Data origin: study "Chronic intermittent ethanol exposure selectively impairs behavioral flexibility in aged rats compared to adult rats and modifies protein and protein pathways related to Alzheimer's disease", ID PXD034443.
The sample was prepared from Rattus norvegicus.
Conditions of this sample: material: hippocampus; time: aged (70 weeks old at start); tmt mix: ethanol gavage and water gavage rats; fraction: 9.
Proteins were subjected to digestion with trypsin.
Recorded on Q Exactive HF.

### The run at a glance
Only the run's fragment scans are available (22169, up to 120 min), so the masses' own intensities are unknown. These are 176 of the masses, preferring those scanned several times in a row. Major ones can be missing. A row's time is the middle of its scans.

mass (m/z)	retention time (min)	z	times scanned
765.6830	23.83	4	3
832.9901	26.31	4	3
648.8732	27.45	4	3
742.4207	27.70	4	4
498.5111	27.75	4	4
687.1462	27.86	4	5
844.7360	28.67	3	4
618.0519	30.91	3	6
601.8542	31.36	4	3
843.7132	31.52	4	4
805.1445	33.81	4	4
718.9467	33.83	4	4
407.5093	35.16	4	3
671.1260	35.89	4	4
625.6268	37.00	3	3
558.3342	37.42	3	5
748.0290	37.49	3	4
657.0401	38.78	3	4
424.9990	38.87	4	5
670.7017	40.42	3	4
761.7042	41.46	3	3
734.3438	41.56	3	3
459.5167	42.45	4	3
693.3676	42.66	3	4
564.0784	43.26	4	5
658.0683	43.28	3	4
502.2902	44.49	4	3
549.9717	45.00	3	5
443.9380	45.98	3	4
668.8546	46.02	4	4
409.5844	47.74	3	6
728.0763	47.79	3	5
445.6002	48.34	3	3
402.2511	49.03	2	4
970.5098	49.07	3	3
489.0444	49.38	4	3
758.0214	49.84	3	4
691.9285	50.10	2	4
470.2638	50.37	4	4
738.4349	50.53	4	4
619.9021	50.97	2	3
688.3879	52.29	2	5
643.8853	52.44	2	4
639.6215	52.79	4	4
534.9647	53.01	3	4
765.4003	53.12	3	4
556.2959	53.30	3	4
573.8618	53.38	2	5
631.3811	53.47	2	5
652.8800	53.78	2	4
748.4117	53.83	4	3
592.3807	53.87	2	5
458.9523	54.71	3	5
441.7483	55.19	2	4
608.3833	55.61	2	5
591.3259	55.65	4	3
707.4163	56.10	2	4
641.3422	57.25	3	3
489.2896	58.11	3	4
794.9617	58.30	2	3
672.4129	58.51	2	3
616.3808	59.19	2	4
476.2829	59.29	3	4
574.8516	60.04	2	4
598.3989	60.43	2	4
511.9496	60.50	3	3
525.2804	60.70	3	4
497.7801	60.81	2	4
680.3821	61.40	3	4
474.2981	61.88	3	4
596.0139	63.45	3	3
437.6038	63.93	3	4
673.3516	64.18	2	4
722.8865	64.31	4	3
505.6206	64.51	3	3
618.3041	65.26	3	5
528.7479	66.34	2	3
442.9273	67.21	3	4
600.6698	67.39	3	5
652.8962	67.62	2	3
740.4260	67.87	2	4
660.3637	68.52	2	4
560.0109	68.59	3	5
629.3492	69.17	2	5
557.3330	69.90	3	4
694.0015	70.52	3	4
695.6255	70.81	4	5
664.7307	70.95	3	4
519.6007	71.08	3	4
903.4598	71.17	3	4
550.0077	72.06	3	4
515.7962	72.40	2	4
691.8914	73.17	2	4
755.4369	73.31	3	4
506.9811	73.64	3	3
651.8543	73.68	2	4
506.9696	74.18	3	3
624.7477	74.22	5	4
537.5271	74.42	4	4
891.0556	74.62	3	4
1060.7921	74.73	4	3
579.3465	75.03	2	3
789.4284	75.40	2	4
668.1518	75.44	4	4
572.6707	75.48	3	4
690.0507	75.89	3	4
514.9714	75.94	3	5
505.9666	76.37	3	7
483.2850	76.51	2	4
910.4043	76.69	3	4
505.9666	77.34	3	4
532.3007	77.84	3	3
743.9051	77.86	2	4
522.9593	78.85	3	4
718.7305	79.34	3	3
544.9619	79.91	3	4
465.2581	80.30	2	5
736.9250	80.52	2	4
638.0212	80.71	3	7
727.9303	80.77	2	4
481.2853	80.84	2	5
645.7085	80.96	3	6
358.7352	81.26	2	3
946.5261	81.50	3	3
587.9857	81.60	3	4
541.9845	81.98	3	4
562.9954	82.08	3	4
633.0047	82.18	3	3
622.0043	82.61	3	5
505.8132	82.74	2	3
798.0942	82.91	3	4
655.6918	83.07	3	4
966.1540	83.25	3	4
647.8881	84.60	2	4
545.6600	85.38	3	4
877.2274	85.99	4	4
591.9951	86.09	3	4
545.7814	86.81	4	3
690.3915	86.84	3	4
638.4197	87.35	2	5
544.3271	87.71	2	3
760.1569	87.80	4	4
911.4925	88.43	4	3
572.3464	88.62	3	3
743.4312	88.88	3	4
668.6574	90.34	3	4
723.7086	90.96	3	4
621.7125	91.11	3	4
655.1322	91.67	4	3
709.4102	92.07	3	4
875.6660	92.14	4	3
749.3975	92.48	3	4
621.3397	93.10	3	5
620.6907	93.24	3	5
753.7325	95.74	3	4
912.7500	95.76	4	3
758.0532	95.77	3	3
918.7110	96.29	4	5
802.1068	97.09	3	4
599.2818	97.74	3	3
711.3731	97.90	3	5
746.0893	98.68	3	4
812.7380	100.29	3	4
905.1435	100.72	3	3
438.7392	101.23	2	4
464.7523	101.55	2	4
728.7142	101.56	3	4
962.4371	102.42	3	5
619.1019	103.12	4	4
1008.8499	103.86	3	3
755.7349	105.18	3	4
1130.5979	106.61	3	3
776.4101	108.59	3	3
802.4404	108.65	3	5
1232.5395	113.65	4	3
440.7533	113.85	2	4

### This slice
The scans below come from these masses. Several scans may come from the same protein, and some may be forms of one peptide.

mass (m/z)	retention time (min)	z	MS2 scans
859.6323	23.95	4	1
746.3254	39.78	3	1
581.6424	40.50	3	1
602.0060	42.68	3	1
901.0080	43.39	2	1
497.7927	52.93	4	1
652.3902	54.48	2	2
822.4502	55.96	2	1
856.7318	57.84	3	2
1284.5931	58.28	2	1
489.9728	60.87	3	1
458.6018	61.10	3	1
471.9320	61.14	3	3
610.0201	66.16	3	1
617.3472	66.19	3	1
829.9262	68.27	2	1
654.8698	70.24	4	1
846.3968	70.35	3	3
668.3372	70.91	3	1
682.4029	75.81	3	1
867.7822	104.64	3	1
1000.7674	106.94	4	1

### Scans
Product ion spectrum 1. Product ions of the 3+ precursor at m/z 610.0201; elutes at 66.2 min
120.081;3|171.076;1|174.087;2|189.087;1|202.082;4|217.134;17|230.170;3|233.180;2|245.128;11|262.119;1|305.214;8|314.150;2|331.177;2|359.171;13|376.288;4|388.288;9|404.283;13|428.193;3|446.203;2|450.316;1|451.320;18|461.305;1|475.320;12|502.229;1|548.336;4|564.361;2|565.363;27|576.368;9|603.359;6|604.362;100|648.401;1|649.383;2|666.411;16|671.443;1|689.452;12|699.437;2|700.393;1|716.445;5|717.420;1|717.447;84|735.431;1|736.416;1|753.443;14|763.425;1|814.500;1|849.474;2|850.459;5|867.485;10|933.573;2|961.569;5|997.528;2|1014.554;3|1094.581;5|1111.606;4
Peaks accounted for:
- 451.320: y1 +K(tmtpro)
- 565.363: y2 +N
- 666.411: y3 +T
- 753.443: y4 +S
- 867.485: y5 +N
- 1014.554: y6 +F
- 1111.606: y7 +P
- 404.283: b1 +(tmtpro)-V
- 475.320: b2 +A
- 604.362: b3 +E
- 717.447: b4 +I
- 814.500: b5 +P
- 961.569: b6 +F
- 548.336: y2-NH3
- 648.401: y3-H2O
- 649.383: y3-NH3
- 735.431: y4-H2O
- 736.416: y4-NH3
- 849.474: y5-H2O
- 850.459: y5-NH3
- 997.528: y6-NH3
- 1094.581: y7-NH3
- 699.437: b4-H2O
- 376.288: a1
- 576.368: a3
- 689.452: a4
- 933.573: a6
- 171.076: int ST-H2O
- 174.087: int NS-CO
- 189.087: int ST
- 202.082: int NS
- 217.134: int PF-CO
- 245.128: int PF
- 262.119: int FN
- 359.171: int PFN
- 446.203: int PFNS
- 120.081: imm(F)
- 305.214: cleaved tag
Best match: (tmtpro)-VAEIPFNSTNK(tmtpro) 99%
Source protein: Sodium/potassium-transporting ATPase subunit alpha-3 (Atp1a3, P06687) (or a close relative)

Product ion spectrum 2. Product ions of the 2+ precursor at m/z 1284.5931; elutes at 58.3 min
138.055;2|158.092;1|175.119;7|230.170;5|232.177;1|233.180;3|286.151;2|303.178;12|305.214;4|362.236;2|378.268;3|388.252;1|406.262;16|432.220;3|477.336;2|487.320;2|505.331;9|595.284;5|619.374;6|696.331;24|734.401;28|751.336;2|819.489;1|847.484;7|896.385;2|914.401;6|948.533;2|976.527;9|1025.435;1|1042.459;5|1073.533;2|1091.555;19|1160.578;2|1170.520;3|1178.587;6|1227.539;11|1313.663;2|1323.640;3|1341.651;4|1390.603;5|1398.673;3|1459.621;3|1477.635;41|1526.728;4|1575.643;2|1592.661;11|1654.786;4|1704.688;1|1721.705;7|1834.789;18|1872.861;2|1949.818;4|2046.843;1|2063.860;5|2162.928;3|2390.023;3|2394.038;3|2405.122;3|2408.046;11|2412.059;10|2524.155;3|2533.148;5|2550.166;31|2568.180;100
Peaks accounted for:
- 175.119: y1 +R
- 303.178: y2 +Q
- 432.220: y3 +E
- 595.284: y4 +Y
- 696.331: y5 +T
- 914.401: y6 +W(diox)
- 1042.459: y7 +Q
- 1170.520: y8 +Q
- 1227.539: y9 +G
- 1390.603: y10 +Y
- 1477.635: y11 +S
- 1592.661: y12 +D
- 1721.705: y13 +E
- 1834.789: y14 +L
- 1949.818: y15 +D
- 2063.860: y16 +N
- 2162.928: y17 +V
- 406.262: b1 +(tmtpro)-T
- 505.331: b2 +V
- 619.374: b3 +N
- 734.401: b4 +D
- 847.484: b5 +L
- 976.527: b6 +E
- 1091.555: b7 +D
- 1178.587: b8 +S
- 1341.651: b9 +Y
- 1398.673: b10 +G
- 1526.728: b11 +Q
- 1654.786: b12 +Q
- 1872.861: b13 +W(diox)
- 158.092: y1-NH3
- 286.151: y2-NH3
- 896.385: y6-H2O
- 1025.435: y7-NH3
- 1459.621: y11-H2O
- 1575.643: y12-NH3
- 1704.688: y13-NH3
- 2046.843: y16-NH3
- 487.320: b2-H2O
- 1160.578: b8-H2O
- 1323.640: b9-H2O
- 378.268: a1
- 477.336: a2
- 819.489: a5
- 948.533: a6
- 1313.663: a9
- 2568.180: prec
- 305.214: cleaved tag
Best match: (tmtpro)-TVNDLEDSYGQQW(diox)TYEQR 90%
Source protein: Sodium/potassium-transporting ATPase subunit alpha-3 (Atp1a3, P06687)

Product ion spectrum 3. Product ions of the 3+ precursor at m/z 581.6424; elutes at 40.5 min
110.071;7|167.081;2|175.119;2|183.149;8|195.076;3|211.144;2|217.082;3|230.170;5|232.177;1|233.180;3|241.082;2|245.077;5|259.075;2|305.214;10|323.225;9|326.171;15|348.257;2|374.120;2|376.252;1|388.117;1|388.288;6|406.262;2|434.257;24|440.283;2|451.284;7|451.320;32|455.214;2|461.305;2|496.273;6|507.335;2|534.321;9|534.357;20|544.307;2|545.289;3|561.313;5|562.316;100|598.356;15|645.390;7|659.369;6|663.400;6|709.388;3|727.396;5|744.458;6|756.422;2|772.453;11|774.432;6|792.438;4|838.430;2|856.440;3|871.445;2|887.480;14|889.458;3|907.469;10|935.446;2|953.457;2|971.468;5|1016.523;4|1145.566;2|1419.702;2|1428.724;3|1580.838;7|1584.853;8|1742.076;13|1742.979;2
Peaks accounted for:
- 451.320: y1 +K(tmtpro)
- 598.356: y2 +M(ox)
- 727.396: y3 +E
- 856.440: y4 +E
- 971.468: y5 +D
- 434.257: b1 +(tmtpro)-E
- 562.316: b2 +Q
- 659.369: b3 +P
- 772.453: b4 +L
- 887.480: b5 +D
- 1016.523: b6 +E
- 1145.566: b7 +E
- 534.357: y2-CH4SO
- 663.400: y3-CH4SO
- 709.388: y3-H2O
- 792.438: y4-CH4SO
- 838.430: y4-H2O
- 907.469: y5-CH4SO
- 953.457: y5-H2O
- 544.307: b2-H2O
- 545.289: b2-NH3
- 406.262: a1
- 534.321: a2
- 744.458: a4
- 183.149: int PL-CO
- 211.144: int PL
- 217.082: int DE-CO
- 245.077: int DE
- 326.171: int PLD
- 374.120: int DEE
- 455.214: int PLDE
- 305.214: cleaved tag
Best match: (tmtpro)-EQPLDEEM(ox)K(tmtpro) 99%
Source protein: Sodium/potassium-transporting ATPase subunit alpha-3 (Atp1a3, P06687)

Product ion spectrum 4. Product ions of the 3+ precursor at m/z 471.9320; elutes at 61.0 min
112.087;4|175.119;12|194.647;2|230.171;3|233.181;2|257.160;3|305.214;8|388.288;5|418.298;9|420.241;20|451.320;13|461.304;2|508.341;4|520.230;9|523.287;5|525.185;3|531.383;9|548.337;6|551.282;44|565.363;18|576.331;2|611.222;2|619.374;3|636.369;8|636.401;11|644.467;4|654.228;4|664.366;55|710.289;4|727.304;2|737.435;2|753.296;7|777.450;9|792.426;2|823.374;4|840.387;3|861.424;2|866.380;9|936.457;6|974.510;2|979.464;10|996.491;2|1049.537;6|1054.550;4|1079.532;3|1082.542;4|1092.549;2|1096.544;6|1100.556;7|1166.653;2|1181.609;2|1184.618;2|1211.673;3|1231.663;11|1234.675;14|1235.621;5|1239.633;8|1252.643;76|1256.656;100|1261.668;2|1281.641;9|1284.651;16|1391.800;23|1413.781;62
Peaks accounted for:
- 175.119: y1 +R
- 520.230: y4 +GC(cam)Q
- 996.491: y8
- 418.298: b1 +(tmtpro)-L
- 531.383: b2 +I
- 644.467: b3 +I
- 654.228: y5-NH3
- 753.296: y6-NH3
- 866.380: y7-NH3
- 979.464: y8-NH3
- 1413.781: prec
- 112.087: imm(R-NH3)
- 305.214: cleaved tag
Best match: (tmtpro)-LIIVEGC(cam)QR, carrying a sodium ion in place of a proton (+21.982 Da) at an undetermined site 40%
Source protein: Sodium/potassium-transporting ATPase subunit alpha-3 (Atp1a3, P06687) (or a close relative), if the peptide is right

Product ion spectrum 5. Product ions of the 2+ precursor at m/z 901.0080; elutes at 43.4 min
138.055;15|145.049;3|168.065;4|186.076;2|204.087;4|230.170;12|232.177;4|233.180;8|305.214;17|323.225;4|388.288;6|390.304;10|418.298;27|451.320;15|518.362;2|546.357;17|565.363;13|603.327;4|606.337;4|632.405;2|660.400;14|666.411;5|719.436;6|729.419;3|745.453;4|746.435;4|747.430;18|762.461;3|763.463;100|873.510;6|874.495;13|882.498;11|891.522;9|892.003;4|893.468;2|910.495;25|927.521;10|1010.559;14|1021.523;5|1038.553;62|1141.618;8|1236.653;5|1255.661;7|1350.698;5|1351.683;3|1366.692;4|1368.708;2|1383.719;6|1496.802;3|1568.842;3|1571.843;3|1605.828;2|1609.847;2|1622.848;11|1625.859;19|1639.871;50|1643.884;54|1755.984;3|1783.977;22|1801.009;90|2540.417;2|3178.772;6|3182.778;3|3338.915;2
Peaks accounted for:
- 451.320: y1 +K(tmtpro)
- 565.363: y2 +N
- 666.411: y3 +T
- 763.463: y4 +P
- 891.522: y5 +Q
- 1141.618: y7 +SY
- 1255.661: y8 +N
- 1383.719: y9 +Q
- 418.298: b1 +(tmtpro)-L
- 546.357: b2 +Q
- 660.400: b3 +N
- 747.430: b4 +S
- 910.495: b5 +Y
- 1038.553: b6 +Q
- 1236.653: b8 +PT
- 1350.698: b9 +N
- 745.453: y4-H2O
- 746.435: y4-NH3
- 873.510: y5-H2O
- 874.495: y5-NH3
- 1366.692: y9-NH3
- 729.419: b4-H2O
- 893.468: b5-NH3
- 1021.523: b6-NH3
- 390.304: a1
- 518.362: a2
- 632.405: a3
- 719.436: a4
- 882.498: a5
- 1010.559: a6
- 892.003: prec-H2O++
- 1801.009: prec
- 305.214: cleaved tag
Best match: (tmtpro)-LQNSYQPTNK(tmtpro) 99%
Source protein: Probable ATP-dependent RNA helicase DDX46 (Ddx46, Q62780)

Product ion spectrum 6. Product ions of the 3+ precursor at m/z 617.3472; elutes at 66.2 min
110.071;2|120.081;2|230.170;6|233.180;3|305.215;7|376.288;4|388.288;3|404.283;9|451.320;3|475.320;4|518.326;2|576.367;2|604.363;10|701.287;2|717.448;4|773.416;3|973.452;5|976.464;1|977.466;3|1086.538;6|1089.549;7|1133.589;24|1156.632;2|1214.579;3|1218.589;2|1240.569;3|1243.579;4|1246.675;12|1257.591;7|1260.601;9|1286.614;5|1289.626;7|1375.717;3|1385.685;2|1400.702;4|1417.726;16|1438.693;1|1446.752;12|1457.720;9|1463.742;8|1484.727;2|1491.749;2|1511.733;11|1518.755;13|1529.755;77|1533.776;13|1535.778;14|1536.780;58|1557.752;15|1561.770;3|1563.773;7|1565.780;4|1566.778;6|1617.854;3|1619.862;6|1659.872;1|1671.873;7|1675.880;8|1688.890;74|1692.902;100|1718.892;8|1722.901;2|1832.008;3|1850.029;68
Peaks accounted for: none made
Best match: no confident match

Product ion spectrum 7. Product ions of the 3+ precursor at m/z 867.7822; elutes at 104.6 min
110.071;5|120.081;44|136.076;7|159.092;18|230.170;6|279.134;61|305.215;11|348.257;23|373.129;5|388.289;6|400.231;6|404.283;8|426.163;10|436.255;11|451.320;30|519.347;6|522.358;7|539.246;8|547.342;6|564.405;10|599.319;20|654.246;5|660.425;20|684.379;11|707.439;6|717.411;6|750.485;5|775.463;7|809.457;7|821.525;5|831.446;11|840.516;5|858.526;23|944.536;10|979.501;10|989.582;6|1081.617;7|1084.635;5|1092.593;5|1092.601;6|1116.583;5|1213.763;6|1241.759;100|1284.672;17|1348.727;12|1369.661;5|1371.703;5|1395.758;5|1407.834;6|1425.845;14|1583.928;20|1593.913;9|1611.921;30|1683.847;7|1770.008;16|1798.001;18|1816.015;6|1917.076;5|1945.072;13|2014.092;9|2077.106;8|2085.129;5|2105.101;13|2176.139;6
Peaks accounted for:
- 279.134: y2 +PY
- 436.255: b1 +(tmtpro)-M
- 599.319: b2 +Y
- 809.457: b4 +PL
- 1241.759: b5 +K(tmtpro)
- 1425.845: b7 +PS
- 1611.921: b8 +W
- 1798.001: b9 +W
- 1945.072: b10 +F
- 2105.101: b11 +C(cam)
- 2176.139: b12 +A
- 1407.834: b7-H2O
- 1593.913: b8-H2O
- 1213.763: a5
- 1583.928: a8
- 1770.008: a9
- 1917.076: a10
- 2077.106: a11
- 120.081: imm(F)
- 136.076: imm(Y)
- 159.092: imm(W)
- 305.215: cleaved tag
Best match: (tmtpro)-MYPLK(tmtpro)PSWWFC(cam)AFPY 99%
Source protein: Sodium/potassium-transporting ATPase subunit alpha-3 (Atp1a3, P06687)

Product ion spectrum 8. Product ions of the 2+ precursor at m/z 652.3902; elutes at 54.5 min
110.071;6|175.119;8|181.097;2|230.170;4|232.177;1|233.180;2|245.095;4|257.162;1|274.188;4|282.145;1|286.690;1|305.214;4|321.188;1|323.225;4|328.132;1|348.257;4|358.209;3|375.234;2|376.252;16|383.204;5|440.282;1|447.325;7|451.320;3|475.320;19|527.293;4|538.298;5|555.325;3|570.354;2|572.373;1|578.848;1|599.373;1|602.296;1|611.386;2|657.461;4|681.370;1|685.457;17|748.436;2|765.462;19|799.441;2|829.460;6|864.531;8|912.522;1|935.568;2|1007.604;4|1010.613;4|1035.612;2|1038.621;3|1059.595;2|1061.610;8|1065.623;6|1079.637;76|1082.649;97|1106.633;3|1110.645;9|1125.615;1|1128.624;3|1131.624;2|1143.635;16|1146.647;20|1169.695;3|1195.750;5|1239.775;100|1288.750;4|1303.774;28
Peaks accounted for:
- 175.119: y1 +R
- 274.188: y2 +V
- 375.234: y3 +T
- 829.460: y7
- 376.252: b1 +(tmtpro)-A
- 475.320: b2 +V
- 572.373: b3 +P
- 685.457: b4 +L
- 257.162: y2-NH3
- 358.209: y3-NH3
- 555.325: y5-CH4SO
- 602.296: y5-NH3
- 765.462: y7-CH4SO
- 864.531: y8-CH4SO
- 348.257: a1
- 447.325: a2
- 657.461: a4
- 1303.774: prec
- 305.214: cleaved tag
Best match: (tmtpro)-AVPLPM(ox)TVR 99%
Source protein: Phytanoyl-CoA hydroxylase-interacting protein (Phyhip, Q568Z9) (or a close relative)

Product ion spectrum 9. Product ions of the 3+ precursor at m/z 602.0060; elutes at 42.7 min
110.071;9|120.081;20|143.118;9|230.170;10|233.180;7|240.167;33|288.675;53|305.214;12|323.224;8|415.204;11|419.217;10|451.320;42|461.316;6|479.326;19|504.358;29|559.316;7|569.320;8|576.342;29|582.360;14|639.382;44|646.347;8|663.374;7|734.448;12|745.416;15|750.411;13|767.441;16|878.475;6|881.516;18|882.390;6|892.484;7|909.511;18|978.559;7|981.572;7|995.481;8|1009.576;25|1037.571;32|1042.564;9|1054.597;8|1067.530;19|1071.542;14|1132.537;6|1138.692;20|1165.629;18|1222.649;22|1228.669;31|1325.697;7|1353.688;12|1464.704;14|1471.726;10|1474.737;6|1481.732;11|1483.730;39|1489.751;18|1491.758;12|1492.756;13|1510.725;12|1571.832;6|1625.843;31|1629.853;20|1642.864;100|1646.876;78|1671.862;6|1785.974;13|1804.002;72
Peaks accounted for:
- 451.320: y1 +K(tmtpro)
- 582.360: y2 +M
- 639.382: y3 +G
- 767.441: y4 +Q
- 1042.564: y6 +FQ
- 1228.669: y8 +SV
- 461.316: b1 +(tmtpro)-R
- 576.342: b2 +N(deam)
- 288.675: b2++
- 663.374: b3 +S
- 909.511: b5 +VF
- 1037.571: b6 +Q
- 1165.629: b7 +Q
- 1222.649: b8 +G
- 1353.688: b9 +M
- 750.411: y4-NH3
- 878.475: y5-NH3
- 559.316: b2-NH3
- 646.347: b3-NH3
- 745.416: b4-NH3
- 892.484: b5-NH3
- 881.516: a5
- 1009.576: a6
- 1325.697: a9
- 1804.002: prec
- 120.081: imm(F)
- 305.214: cleaved tag
Best match: (tmtpro)-RN(deam)SVFQQGMK(tmtpro) 99%
Source protein: Sodium/potassium-transporting ATPase subunit alpha-3 (Atp1a3, P06687) (or a close relative)

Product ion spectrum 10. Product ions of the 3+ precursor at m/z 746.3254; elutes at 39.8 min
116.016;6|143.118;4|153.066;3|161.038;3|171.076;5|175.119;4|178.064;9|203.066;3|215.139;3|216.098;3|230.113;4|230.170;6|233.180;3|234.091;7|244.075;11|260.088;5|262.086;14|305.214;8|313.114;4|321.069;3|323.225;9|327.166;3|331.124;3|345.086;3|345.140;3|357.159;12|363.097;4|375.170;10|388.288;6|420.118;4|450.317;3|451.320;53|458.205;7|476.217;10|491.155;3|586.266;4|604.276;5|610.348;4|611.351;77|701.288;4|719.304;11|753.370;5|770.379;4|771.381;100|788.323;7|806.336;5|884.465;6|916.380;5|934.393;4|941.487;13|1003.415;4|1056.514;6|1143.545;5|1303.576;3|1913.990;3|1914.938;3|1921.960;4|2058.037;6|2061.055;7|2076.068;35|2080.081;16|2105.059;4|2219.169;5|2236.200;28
Peaks accounted for:
- 451.320: y1 +K(tmtpro)
- 611.351: y2 +C(cam)
- 771.381: y3 +C(cam)
- 884.465: y4 +L
- 941.487: y5 +G
- 1056.514: y6 +D
- 1143.545: y7 +S
- 1303.576: y8 +C(cam)
- 262.086: b2 +C(cam)T
- 375.170: b3 +L
- 476.217: b4 +T
- 604.276: b5 +Q
- 719.304: b6 +D
- 806.336: b7 +S
- 934.393: b8 +Q
- 753.370: y3-H2O
- 244.075: b2-H2O
- 357.159: b3-H2O
- 458.205: b4-H2O
- 586.266: b5-H2O
- 701.288: b6-H2O
- 788.323: b7-H2O
- 916.380: b8-H2O
- 234.091: a2
- 203.066: int DS
- 215.139: int TL
- 216.098: int SQ
- 230.113: int TQ
- 260.088: int SDG
- 313.114: int QDS-H2O
- 321.069: int C(cam)C(cam)
- 331.124: int QDS
- 345.086: int C(cam)SD-H2O
- 345.140: int TQD
- 363.097: int C(cam)SD
- 420.118: int C(cam)SDG
- 491.155: int DSQC(cam)
- 305.214: cleaved tag
Best match: C(cam)TLTQDSQC(cam)SDGLC(cam)C(cam)K(tmtpro) 99%
Source protein: ADAM metallopeptidase domain 22 (Adam22, A0A8I5Y6E8)

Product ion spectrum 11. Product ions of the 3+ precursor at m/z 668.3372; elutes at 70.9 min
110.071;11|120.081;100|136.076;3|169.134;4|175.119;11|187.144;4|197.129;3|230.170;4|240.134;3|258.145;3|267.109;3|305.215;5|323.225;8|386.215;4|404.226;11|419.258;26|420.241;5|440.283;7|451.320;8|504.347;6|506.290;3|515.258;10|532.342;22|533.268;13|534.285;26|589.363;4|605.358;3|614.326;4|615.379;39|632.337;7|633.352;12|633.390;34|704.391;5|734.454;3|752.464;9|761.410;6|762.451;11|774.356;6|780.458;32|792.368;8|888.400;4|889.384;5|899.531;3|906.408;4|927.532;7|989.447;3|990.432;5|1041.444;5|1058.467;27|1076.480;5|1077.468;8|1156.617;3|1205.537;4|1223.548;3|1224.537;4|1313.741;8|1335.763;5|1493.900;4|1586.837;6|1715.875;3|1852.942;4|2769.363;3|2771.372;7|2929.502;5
Peaks accounted for:
- 175.119: y1 +R
- 404.226: y4 +GTA
- 533.268: y5 +E
- 632.337: y6 +V
- 792.368: y7 +C(cam)
- 906.408: y8 +N
- 1076.480: y10 +S(-h2o)T
- 1223.548: y11 +F
- 419.258: b1 +(tmtpro)-N
- 532.342: b2 +I
- 633.390: b3 +T
- 780.458: b4 +F
- 927.532: b5 +F
- 386.215: y4-H2O
- 515.258: y5-H2O
- 614.326: y6-H2O
- 774.356: y7-H2O
- 888.400: y8-H2O
- 889.384: y8-NH3
- 989.447: y9-H2O
- 990.432: y9-NH3
- 1058.467: y10-H2O
- 1205.537: y11-H2O
- 615.379: b3-H2O
- 762.451: b4-H2O
- 504.347: a2
- 752.464: a4
- 899.531: a5
- 120.081: imm(F)
- 305.215: cleaved tag
Best match: (tmtpro)-NITFFS(-h2o)TNC(cam)VEGTAR 65%; else (tmtpro)-NITFFST(-h2o)NC(cam)VEGTAR 25%
Localization is not certain.
Source protein: Sodium/potassium-transporting ATPase subunit alpha-3 (Atp1a3, P06687)

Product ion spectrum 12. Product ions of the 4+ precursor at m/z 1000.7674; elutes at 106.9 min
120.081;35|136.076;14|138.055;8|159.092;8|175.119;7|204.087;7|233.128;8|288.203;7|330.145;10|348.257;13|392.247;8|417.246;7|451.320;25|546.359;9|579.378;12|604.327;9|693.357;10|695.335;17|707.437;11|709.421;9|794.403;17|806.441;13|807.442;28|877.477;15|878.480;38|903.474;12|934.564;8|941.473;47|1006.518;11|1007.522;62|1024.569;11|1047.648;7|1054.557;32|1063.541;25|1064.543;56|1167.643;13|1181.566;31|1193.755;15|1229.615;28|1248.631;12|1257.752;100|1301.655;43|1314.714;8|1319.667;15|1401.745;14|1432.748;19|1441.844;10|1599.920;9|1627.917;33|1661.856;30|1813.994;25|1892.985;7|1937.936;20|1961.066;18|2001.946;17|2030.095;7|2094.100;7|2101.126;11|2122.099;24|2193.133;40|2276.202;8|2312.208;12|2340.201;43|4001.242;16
Peaks accounted for:
- 175.119: y1 +R
- 288.203: y2 +I
- 417.246: y3 +E
- 695.335: y5 +YD
- 794.403: y6 +V
- 941.473: y7 +F
- 1054.557: y8 +I
- 1167.643: y9 +L
- 1314.714: y10 +F
- 1401.745: y11 +S
- 1661.856: y13 +PY
- 1257.752: b5
- 1441.844: b7 +PS
- 1627.917: b8 +W
- 1813.994: b9 +W
- 1961.066: b10 +F
- 807.442: b4-H2O
- 1193.755: b5-CH4SO
- 1599.920: a8
- 120.081: imm(F)
- 136.076: imm(Y)
- 159.092: imm(W)
Best match: (tmtpro)-M(ox)YPLK(tmtpro)PSWWFC(cam)AFPYSFLIFVYDEIR 99%
Source protein: Sodium/potassium-transporting ATPase subunit alpha-3 (Atp1a3, P06687)

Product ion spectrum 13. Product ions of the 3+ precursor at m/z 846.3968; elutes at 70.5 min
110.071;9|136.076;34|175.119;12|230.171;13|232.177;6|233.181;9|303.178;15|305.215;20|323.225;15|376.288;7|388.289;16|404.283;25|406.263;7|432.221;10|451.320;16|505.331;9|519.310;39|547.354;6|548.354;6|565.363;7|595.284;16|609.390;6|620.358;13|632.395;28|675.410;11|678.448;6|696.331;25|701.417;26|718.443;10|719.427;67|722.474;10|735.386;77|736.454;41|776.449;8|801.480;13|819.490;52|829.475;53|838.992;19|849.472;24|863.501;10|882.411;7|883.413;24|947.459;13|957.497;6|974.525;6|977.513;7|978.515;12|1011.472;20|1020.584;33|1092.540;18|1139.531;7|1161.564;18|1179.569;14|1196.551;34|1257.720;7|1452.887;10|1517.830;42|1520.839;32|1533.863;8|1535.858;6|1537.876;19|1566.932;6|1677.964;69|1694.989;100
Compared with scan 2, this peptide measures about 31.00 Da lighter. Recurring here: scan 2's b1, b2, y1, y2, y3, y4 and y5.
Peaks accounted for:
- 175.119: y1 +R
- 303.178: y2 +Q
- 432.221: y3 +E
- 595.284: y4 +Y
- 696.331: y5 +T
- 882.411: y6 +W
- 406.263: b1 +(tmtpro)-T
- 505.331: b2 +V
- 620.358: b3 +N(deam)
- 735.386: b4 +D
- 977.513: b6 +LE
- 1092.540: b7 +D
- 1179.569: b8 +S
- 1161.564: b8-H2O
- 136.076: imm(Y)
- 305.215: cleaved tag
Best match: (tmtpro)-TVN(deam)DLEDSYGQQWTYEQR 99%
Source protein: Sodium/potassium-transporting ATPase subunit alpha-3 (Atp1a3, P06687)

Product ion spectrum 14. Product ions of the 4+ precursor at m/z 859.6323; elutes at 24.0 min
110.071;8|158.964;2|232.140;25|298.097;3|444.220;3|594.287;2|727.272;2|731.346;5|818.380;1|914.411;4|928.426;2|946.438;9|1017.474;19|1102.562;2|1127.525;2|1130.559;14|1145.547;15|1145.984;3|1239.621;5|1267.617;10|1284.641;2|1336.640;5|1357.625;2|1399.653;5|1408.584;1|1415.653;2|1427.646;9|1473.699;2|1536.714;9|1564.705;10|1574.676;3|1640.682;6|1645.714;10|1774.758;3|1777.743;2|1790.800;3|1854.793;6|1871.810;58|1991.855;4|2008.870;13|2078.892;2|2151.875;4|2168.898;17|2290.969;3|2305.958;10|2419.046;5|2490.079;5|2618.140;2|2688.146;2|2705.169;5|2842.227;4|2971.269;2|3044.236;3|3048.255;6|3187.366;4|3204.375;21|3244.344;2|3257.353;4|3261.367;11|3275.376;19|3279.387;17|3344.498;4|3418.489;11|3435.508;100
Peaks accounted for:
- 232.140: y2 +GR
- 444.220: y4 +PD
- 1145.547: y10
- 1357.625: y12 +PD
- 1574.676: y14 +C(cam)G
- 1645.714: y15 +A
- 1774.758: y16 +E
- 1871.810: y17 +P
- 2008.870: y18 +H
- 2168.898: y19 +C(cam)
- 2305.958: y20 +H
- 2419.046: y21 +L
- 2490.079: y22 +A
- 2618.140: y23 +Q
- 2705.169: y24 +S
- 2842.227: y25 +H
- 2971.269: y26 +E
- 594.287: b2 +(tmtpro)-C(cam)E
- 731.346: b3 +H
- 818.380: b4 +S
- 946.438: b5 +Q
- 1017.474: b6 +A
- 1130.559: b7 +L
- 1267.617: b8 +H
- 1427.646: b9 +C(cam)
- 1564.705: b10 +H
- 1790.800: b12 +PE
- 2078.892: b15 +AC(cam)G
- 2290.969: b17 +PD
- 1145.984: b17++
- 3204.375: b25
- 1854.793: y17-NH3
- 1991.855: y18-NH3
- 2151.875: y19-NH3
- 2688.146: y24-NH3
- 928.426: b5-H2O
- 3187.366: b25-NH3
- 3244.344: b26-NH3
- 1102.562: a7
- 1239.621: a8
- 1399.653: a9
- 1536.714: a10
- 3435.508: prec
- 298.097: int HC(cam)
- 110.071: imm(H)
Best match: (tmtpro)-C(cam)EHSQALHC(cam)HPEAC(cam)GPDATC(cam)VNRPDGR 99%
Source protein: Heparan sulfate proteoglycan 2 (Hspg2, F1LTJ5)

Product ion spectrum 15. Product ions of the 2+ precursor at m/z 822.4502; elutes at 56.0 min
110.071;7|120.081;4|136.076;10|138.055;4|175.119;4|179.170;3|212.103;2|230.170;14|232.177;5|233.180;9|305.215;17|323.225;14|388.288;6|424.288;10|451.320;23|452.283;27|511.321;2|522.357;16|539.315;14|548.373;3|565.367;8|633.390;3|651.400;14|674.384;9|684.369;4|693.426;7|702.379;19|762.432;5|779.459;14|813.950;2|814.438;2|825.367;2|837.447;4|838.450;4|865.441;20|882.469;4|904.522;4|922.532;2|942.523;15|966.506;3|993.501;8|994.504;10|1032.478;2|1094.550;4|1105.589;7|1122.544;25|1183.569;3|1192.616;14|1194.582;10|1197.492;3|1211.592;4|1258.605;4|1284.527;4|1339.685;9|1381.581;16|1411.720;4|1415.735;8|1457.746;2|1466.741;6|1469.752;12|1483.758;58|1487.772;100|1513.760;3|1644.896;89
Peaks accounted for:
- 451.320: y1 +K(tmtpro)
- 522.357: y2 +A
- 651.400: y3 +E
- 779.459: y4 +Q
- 942.523: y5 +Y
- 1105.589: y6 +Y
- 1192.616: y7 +S
- 452.283: b1 +(tmtpro)-F
- 539.315: b2 +S
- 702.379: b3 +Y
- 865.441: b4 +Y
- 993.501: b5 +Q
- 1122.544: b6 +E
- 633.390: y3-H2O
- 762.432: y4-NH3
- 684.369: b3-H2O
- 424.288: a1
- 511.321: a2
- 674.384: a3
- 837.447: a4
- 1094.550: a6
- 120.081: imm(F)
- 136.076: imm(Y)
- 305.215: cleaved tag
- 838.450: a4 isotope
Best match: (tmtpro)-FSYYQEAK(tmtpro) 99%
Source protein: Sodium/potassium-transporting ATPase subunit alpha-3 (Atp1a3, P06687) (or a close relative)

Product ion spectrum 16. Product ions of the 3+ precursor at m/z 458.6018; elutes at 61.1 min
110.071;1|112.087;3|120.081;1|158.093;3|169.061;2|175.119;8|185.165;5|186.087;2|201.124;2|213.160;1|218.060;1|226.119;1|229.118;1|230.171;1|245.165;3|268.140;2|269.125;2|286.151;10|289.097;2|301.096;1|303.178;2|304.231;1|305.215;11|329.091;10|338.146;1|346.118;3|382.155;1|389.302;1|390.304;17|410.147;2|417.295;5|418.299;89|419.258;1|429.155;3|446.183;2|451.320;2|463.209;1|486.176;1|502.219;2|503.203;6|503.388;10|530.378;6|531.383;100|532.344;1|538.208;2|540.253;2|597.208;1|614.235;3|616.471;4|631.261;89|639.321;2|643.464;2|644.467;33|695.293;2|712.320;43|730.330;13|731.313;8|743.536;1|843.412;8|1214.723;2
Peaks accounted for:
- 175.119: y1 +R
- 303.178: y2 +Q
- 463.209: y3 +C(cam)
- 631.261: y5 +E(-h2o)G
- 730.330: y6 +V
- 843.412: y7 +I
- 418.299: b1 +(tmtpro)-L
- 531.383: b2 +I
- 644.467: b3 +I
- 743.536: b4 +V
- 158.093: y1-NH3
- 286.151: y2-NH3
- 446.183: y3-NH3
- 502.219: y4-H2O
- 503.203: y4-NH3
- 614.235: y5-NH3
- 712.320: y6-H2O
- 390.304: a1
- 503.388: a2
- 616.471: a3
- 169.061: int E(-h2o)G
- 185.165: int IV-CO
- 213.160: int IV
- 218.060: int GC(cam)
- 289.097: int C(cam)Q
- 329.091: int E(-h2o)GC(cam)
- 346.118: int GC(cam)Q
- 112.087: imm(R-NH3)
- 305.215: cleaved tag
Best match: (tmtpro)-LIIVE(-h2o)GC(cam)QR 90%
Source protein: Sodium/potassium-transporting ATPase subunit alpha-3 (Atp1a3, P06687) (or a close relative)

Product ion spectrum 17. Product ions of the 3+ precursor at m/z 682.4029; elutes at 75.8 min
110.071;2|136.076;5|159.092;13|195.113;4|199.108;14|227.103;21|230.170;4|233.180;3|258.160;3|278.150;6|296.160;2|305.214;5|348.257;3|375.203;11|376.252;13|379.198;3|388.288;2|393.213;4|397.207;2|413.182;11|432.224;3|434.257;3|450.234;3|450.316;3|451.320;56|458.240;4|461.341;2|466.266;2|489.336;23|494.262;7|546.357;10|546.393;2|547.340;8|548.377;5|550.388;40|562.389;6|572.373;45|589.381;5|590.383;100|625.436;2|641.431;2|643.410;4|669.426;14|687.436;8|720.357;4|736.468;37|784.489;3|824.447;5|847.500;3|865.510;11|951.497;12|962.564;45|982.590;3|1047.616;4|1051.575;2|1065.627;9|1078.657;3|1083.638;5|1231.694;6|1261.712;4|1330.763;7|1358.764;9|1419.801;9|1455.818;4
Peaks accounted for:
- 451.320: y1 +K(tmtpro)
- 550.388: y2 +V
- 736.468: y3 +W
- 865.510: y4 +E
- 962.564: y5 +P
- 1261.712: y8 +PTT
- 1358.764: y9 +P
- 1455.818: y10 +P
- 376.252: b1 +(tmtpro)-A
- 489.336: b2 +L
- 590.383: b3 +T
- 687.436: b4 +P
- 784.489: b5 +P
- 982.590: b7 +PT
- 1083.638: b8 +T
- 847.500: y4-H2O
- 572.373: b3-H2O
- 669.426: b4-H2O
- 1065.627: b8-H2O
- 348.257: a1
- 461.341: a2
- 562.389: a3
- 195.113: int PP
- 199.108: int TP
- 227.103: int PE
- 278.150: int TPP-H2O
- 296.160: int TPP
- 393.213: int TPPP
- 397.207: int PPTT
- 413.182: int PEW
- 494.262: int PPPTT
- 159.092: imm(W)
- 305.214: cleaved tag
Best match: (tmtpro)-ALTPPPTTPEWVK(tmtpro) 99%
Source protein: Sodium/potassium-transporting ATPase subunit alpha-3 (Atp1a3, P06687) (or a close relative)

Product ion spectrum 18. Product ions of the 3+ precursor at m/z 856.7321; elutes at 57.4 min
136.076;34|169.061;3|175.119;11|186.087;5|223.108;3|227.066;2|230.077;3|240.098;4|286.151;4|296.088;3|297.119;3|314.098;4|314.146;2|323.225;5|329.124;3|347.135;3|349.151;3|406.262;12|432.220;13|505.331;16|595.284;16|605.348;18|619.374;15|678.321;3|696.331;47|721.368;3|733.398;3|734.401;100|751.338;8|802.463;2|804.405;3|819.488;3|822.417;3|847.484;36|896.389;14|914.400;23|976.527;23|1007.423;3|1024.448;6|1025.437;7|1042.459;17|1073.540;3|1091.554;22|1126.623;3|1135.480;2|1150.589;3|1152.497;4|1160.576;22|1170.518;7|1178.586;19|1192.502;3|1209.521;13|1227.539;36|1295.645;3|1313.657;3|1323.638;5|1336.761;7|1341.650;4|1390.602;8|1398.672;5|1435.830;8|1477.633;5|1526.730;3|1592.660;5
The same neutral mass as scan 2, in a different charge state. The peaks in common include that scan's y5, y6, y7, y8, y9, y10, y11 and y12.
Peaks accounted for:
- 175.119: y1 +R
- 432.220: y3 +EQ
- 595.284: y4 +Y
- 696.331: y5 +T
- 914.400: y6 +W(diox)
- 1042.459: y7 +Q
- 1170.518: y8 +Q
- 1227.539: y9 +G
- 1390.602: y10 +Y
- 1477.633: y11 +S
- 1592.660: y12 +D
- 406.262: b1 +(tmtpro)-T
- 505.331: b2 +V
- 619.374: b3 +N
- 734.401: b4 +D
- 847.484: b5 +L
- 976.527: b6 +E
- 1091.554: b7 +D
- 1178.586: b8 +S
- 1341.650: b9 +Y
- 1398.672: b10 +G
- 1526.730: b11 +Q
- 286.151: y2-NH3
- 678.321: y5-H2O
- 896.389: y6-H2O
- 1024.448: y7-H2O
- 1025.437: y7-NH3
- 1152.497: y8-H2O
- 1209.521: y9-H2O
- 1073.540: b7-H2O
- 1160.576: b8-H2O
- 1323.638: b9-H2O
- 819.488: a5
- 1150.589: a8
- 1313.657: a9
- 186.087: int GQ
- 230.077: int ND
- 314.146: int GQQ
- 347.135: int QW(diox)
- 349.151: int YGQ
- 136.076: imm(Y)
Best match: (tmtpro)-TVNDLEDSYGQQW(diox)TYEQR 90%
Source protein: Sodium/potassium-transporting ATPase subunit alpha-3 (Atp1a3, P06687)

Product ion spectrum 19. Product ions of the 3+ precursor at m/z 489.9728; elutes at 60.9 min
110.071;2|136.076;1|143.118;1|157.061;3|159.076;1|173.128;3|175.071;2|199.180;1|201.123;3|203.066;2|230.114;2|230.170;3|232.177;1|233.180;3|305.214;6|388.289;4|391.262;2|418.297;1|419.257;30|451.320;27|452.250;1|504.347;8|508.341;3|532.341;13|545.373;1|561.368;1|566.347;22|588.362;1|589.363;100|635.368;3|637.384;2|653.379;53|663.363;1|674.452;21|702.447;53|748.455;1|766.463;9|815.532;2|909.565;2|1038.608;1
Peaks accounted for:
- 451.320: y1 +K(tmtpro)
- 566.347: y2 +D
- 653.379: y3 +S
- 766.463: y4 +I
- 419.257: b1 +(tmtpro)-N
- 532.341: b2 +I
- 589.363: b3 +G
- 702.447: b4 +I
- 815.532: b5 +I
- 635.368: y3-H2O
- 748.455: y4-H2O
- 391.262: a1
- 504.347: a2
- 561.368: a3
- 674.452: a4
- 173.128: int IS-CO
- 175.071: int SD-CO
- 201.123: int IS
- 203.066: int SD
- 305.214: cleaved tag
Best match: (tmtpro)-NIGIISDK(tmtpro) 99%
Source protein: ADAM metallopeptidase domain 22 (Adam22, A0A8I5Y6E8)

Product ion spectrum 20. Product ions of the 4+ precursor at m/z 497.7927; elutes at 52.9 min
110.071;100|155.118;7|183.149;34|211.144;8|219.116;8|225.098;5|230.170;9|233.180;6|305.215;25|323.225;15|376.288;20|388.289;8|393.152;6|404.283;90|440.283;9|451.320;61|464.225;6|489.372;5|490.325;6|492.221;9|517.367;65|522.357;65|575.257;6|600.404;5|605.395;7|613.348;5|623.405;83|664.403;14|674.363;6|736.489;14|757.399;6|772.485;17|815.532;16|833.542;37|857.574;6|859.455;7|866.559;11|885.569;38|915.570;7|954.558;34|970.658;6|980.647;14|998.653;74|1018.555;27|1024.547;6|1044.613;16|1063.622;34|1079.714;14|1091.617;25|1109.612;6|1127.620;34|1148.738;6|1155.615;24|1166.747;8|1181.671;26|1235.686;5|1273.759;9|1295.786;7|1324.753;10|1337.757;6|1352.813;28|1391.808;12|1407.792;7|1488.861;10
Peaks accounted for:
- 451.320: y1 +K(tmtpro)
- 522.357: y2 +A
- 623.405: y3 +T
- 736.489: y4 +I
- 833.542: y5 +P
- 613.348: y9++
- 1324.753: y10 +V
- 404.283: b1 +(tmtpro)-V
- 517.367: b2 +I
- 664.403: b3 +M(ox)
- 1018.555: b7
- 1155.615: b8 +H
- 605.395: y3-H2O
- 815.532: y5-H2O
- 1407.792: y11-CH4SO
- 600.404: b3-CH4SO
- 954.558: b7-CH4SO
- 1091.617: b8-CH4SO
- 376.288: a1
- 489.372: a2
- 1127.620: a8
- 183.149: int PI-CO
- 211.144: int PI
- 393.152: int T(-h2o)GDH
- 110.071: imm(H)
- 305.215: cleaved tag
Best match: (tmtpro)-VIM(ox)VT(-h2o)GDHPITAK(tmtpro) 50%; else (tmtpro)-VIM(ox)VTGD(-h2o)HPITAK(tmtpro) 40%
Localization is not certain.
Source protein: Sodium/potassium-transporting ATPase subunit alpha-3 (Atp1a3, P06687) (or a close relative)

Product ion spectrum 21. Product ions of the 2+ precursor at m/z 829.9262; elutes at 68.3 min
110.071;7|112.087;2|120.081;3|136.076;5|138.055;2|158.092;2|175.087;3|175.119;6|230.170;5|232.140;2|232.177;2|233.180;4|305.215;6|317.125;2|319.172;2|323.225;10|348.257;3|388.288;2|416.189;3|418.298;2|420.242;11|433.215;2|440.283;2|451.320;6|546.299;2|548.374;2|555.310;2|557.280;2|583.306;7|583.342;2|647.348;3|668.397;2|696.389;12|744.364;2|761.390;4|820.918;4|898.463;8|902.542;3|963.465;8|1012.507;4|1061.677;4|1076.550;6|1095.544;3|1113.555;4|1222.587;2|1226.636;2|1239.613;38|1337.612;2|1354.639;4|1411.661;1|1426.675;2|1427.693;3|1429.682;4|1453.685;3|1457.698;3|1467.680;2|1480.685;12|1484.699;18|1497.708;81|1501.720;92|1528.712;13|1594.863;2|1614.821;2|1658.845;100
Peaks accounted for: none made
Best match: unassigned

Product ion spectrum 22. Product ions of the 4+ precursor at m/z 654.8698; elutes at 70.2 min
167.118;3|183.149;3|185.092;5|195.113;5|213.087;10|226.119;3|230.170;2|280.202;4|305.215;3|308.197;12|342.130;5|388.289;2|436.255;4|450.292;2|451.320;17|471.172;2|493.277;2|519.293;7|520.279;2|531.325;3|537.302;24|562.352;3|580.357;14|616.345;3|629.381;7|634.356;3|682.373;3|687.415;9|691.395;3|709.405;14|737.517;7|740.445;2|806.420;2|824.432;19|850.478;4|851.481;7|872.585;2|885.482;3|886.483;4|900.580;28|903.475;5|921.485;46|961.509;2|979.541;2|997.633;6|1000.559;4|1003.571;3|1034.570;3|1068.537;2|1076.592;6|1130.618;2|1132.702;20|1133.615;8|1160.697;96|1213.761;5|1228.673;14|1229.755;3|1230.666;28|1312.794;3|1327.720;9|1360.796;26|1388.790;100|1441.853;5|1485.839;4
Peaks accounted for:
- 451.320: y1 +K(tmtpro)
- 580.357: y2 +E
- 709.405: y3 +E
- 824.432: y4 +D
- 921.485: y5 +P
- 1034.570: y6 +L
- 1228.673: y8 +PP
- 737.517: b1 +(tmtpro)-K(tmtpro)
- 900.580: b2 +Y
- 997.633: b3 +P
- 1160.697: b4 +Y
- 629.381: b5++ +P
- 1388.790: b6 +M
- 1485.839: b7 +P
- 562.352: y2-H2O
- 691.395: y3-H2O
- 806.420: y4-H2O
- 903.475: y5-H2O
- 872.585: a2
- 1132.702: a4
- 1360.796: a6
- 167.118: int PP-CO
- 185.092: int PD-CO
- 195.113: int PP
- 213.087: int PD
- 308.197: int PPL
- 342.130: int PDE
- 471.172: int PDEE
- 520.279: int PPLPD
- 305.215: cleaved tag
Best match: (tmtpro)-K(tmtpro)YPYPMPPLPDEEK(tmtpro) 99%
Source protein: ADAM metallopeptidase domain 22 (Adam22, A0A8I5Y6E8)

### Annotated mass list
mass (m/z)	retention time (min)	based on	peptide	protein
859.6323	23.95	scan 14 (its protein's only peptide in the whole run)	(tmtpro)-C(cam)EHSQALHC(cam)HPEAC(cam)GPDATC(cam)VNRPDGR	Hspg2 (rests on one peptide)
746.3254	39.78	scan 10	C(cam)TLTQDSQC(cam)SDGLC(cam)C(cam)K(tmtpro)	Adam22
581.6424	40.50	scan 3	(tmtpro)-EQPLDEEM(ox)K(tmtpro)	Atp1a3
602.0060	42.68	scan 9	(tmtpro)-RN(deam)SVFQQGMK(tmtpro)	Atp1a3 (or a close relative)
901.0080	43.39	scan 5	(tmtpro)-LQNSYQPTNK(tmtpro)	Ddx46
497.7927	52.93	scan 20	(tmtpro)-VIM(ox)VT(-h2o)GDHPITAK(tmtpro) (site uncertain)	Atp1a3 (or a close relative)
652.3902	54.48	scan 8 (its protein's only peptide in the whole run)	(tmtpro)-AVPLPM(ox)TVR	Phyhip (or a close relative) (rests on one peptide)
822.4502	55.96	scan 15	(tmtpro)-FSYYQEAK(tmtpro)	Atp1a3 (or a close relative)
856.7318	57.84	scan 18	(tmtpro)-TVNDLEDSYGQQW(diox)TYEQR	Atp1a3
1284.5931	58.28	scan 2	(tmtpro)-TVNDLEDSYGQQW(diox)TYEQR	Atp1a3
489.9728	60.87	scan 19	(tmtpro)-NIGIISDK(tmtpro)	Adam22
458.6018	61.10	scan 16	(tmtpro)-LIIVE(-h2o)GC(cam)QR	Atp1a3 (or a close relative)
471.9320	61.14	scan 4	(tmtpro)-LIIVEGC(cam)QR, carrying a sodium ion in place of a proton (+21.982 Da) at an undetermined site (only a guess)	Atp1a3 (or a close relative), if the peptide is right
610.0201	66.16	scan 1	(tmtpro)-VAEIPFNSTNK(tmtpro)	Atp1a3 (or a close relative)
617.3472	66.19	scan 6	unknown	-
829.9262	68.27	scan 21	unknown	-
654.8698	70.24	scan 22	(tmtpro)-K(tmtpro)YPYPMPPLPDEEK(tmtpro)	Adam22
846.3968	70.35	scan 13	(tmtpro)-TVN(deam)DLEDSYGQQWTYEQR	Atp1a3
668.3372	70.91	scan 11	(tmtpro)-NITFFS(-h2o)TNC(cam)VEGTAR (site uncertain)	Atp1a3
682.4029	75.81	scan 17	(tmtpro)-ALTPPPTTPEWVK(tmtpro)	Atp1a3 (or a close relative)
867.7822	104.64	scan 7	(tmtpro)-MYPLK(tmtpro)PSWWFC(cam)AFPY	Atp1a3
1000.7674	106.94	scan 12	(tmtpro)-M(ox)YPLK(tmtpro)PSWWFC(cam)AFPYSFLIFVYDEIR	Atp1a3

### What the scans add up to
- Scans 1, 2, 3, 7, 9, 11, 12, 13, 15, 16, 17, 18 and 20: 11 peptides of Sodium/potassium-transporting ATPase subunit alpha-3 (Atp1a3, P06687). These scans cover residues 69-81, 136-143, 231-245, 467-477, 517-525, 603-615, 689-697, 884-901, 931-940 and 970-995 of its 1013 residues. 6 of the peptides could also come from a close relative. Scan 4 may belong here too.
- Scans 10, 19 and 22: 3 peptides of ADAM metallopeptidase domain 22 (Adam22, A0A8I5Y6E8). These scans cover residues 374-381, 474-489 and 940-953 of its 967 residues.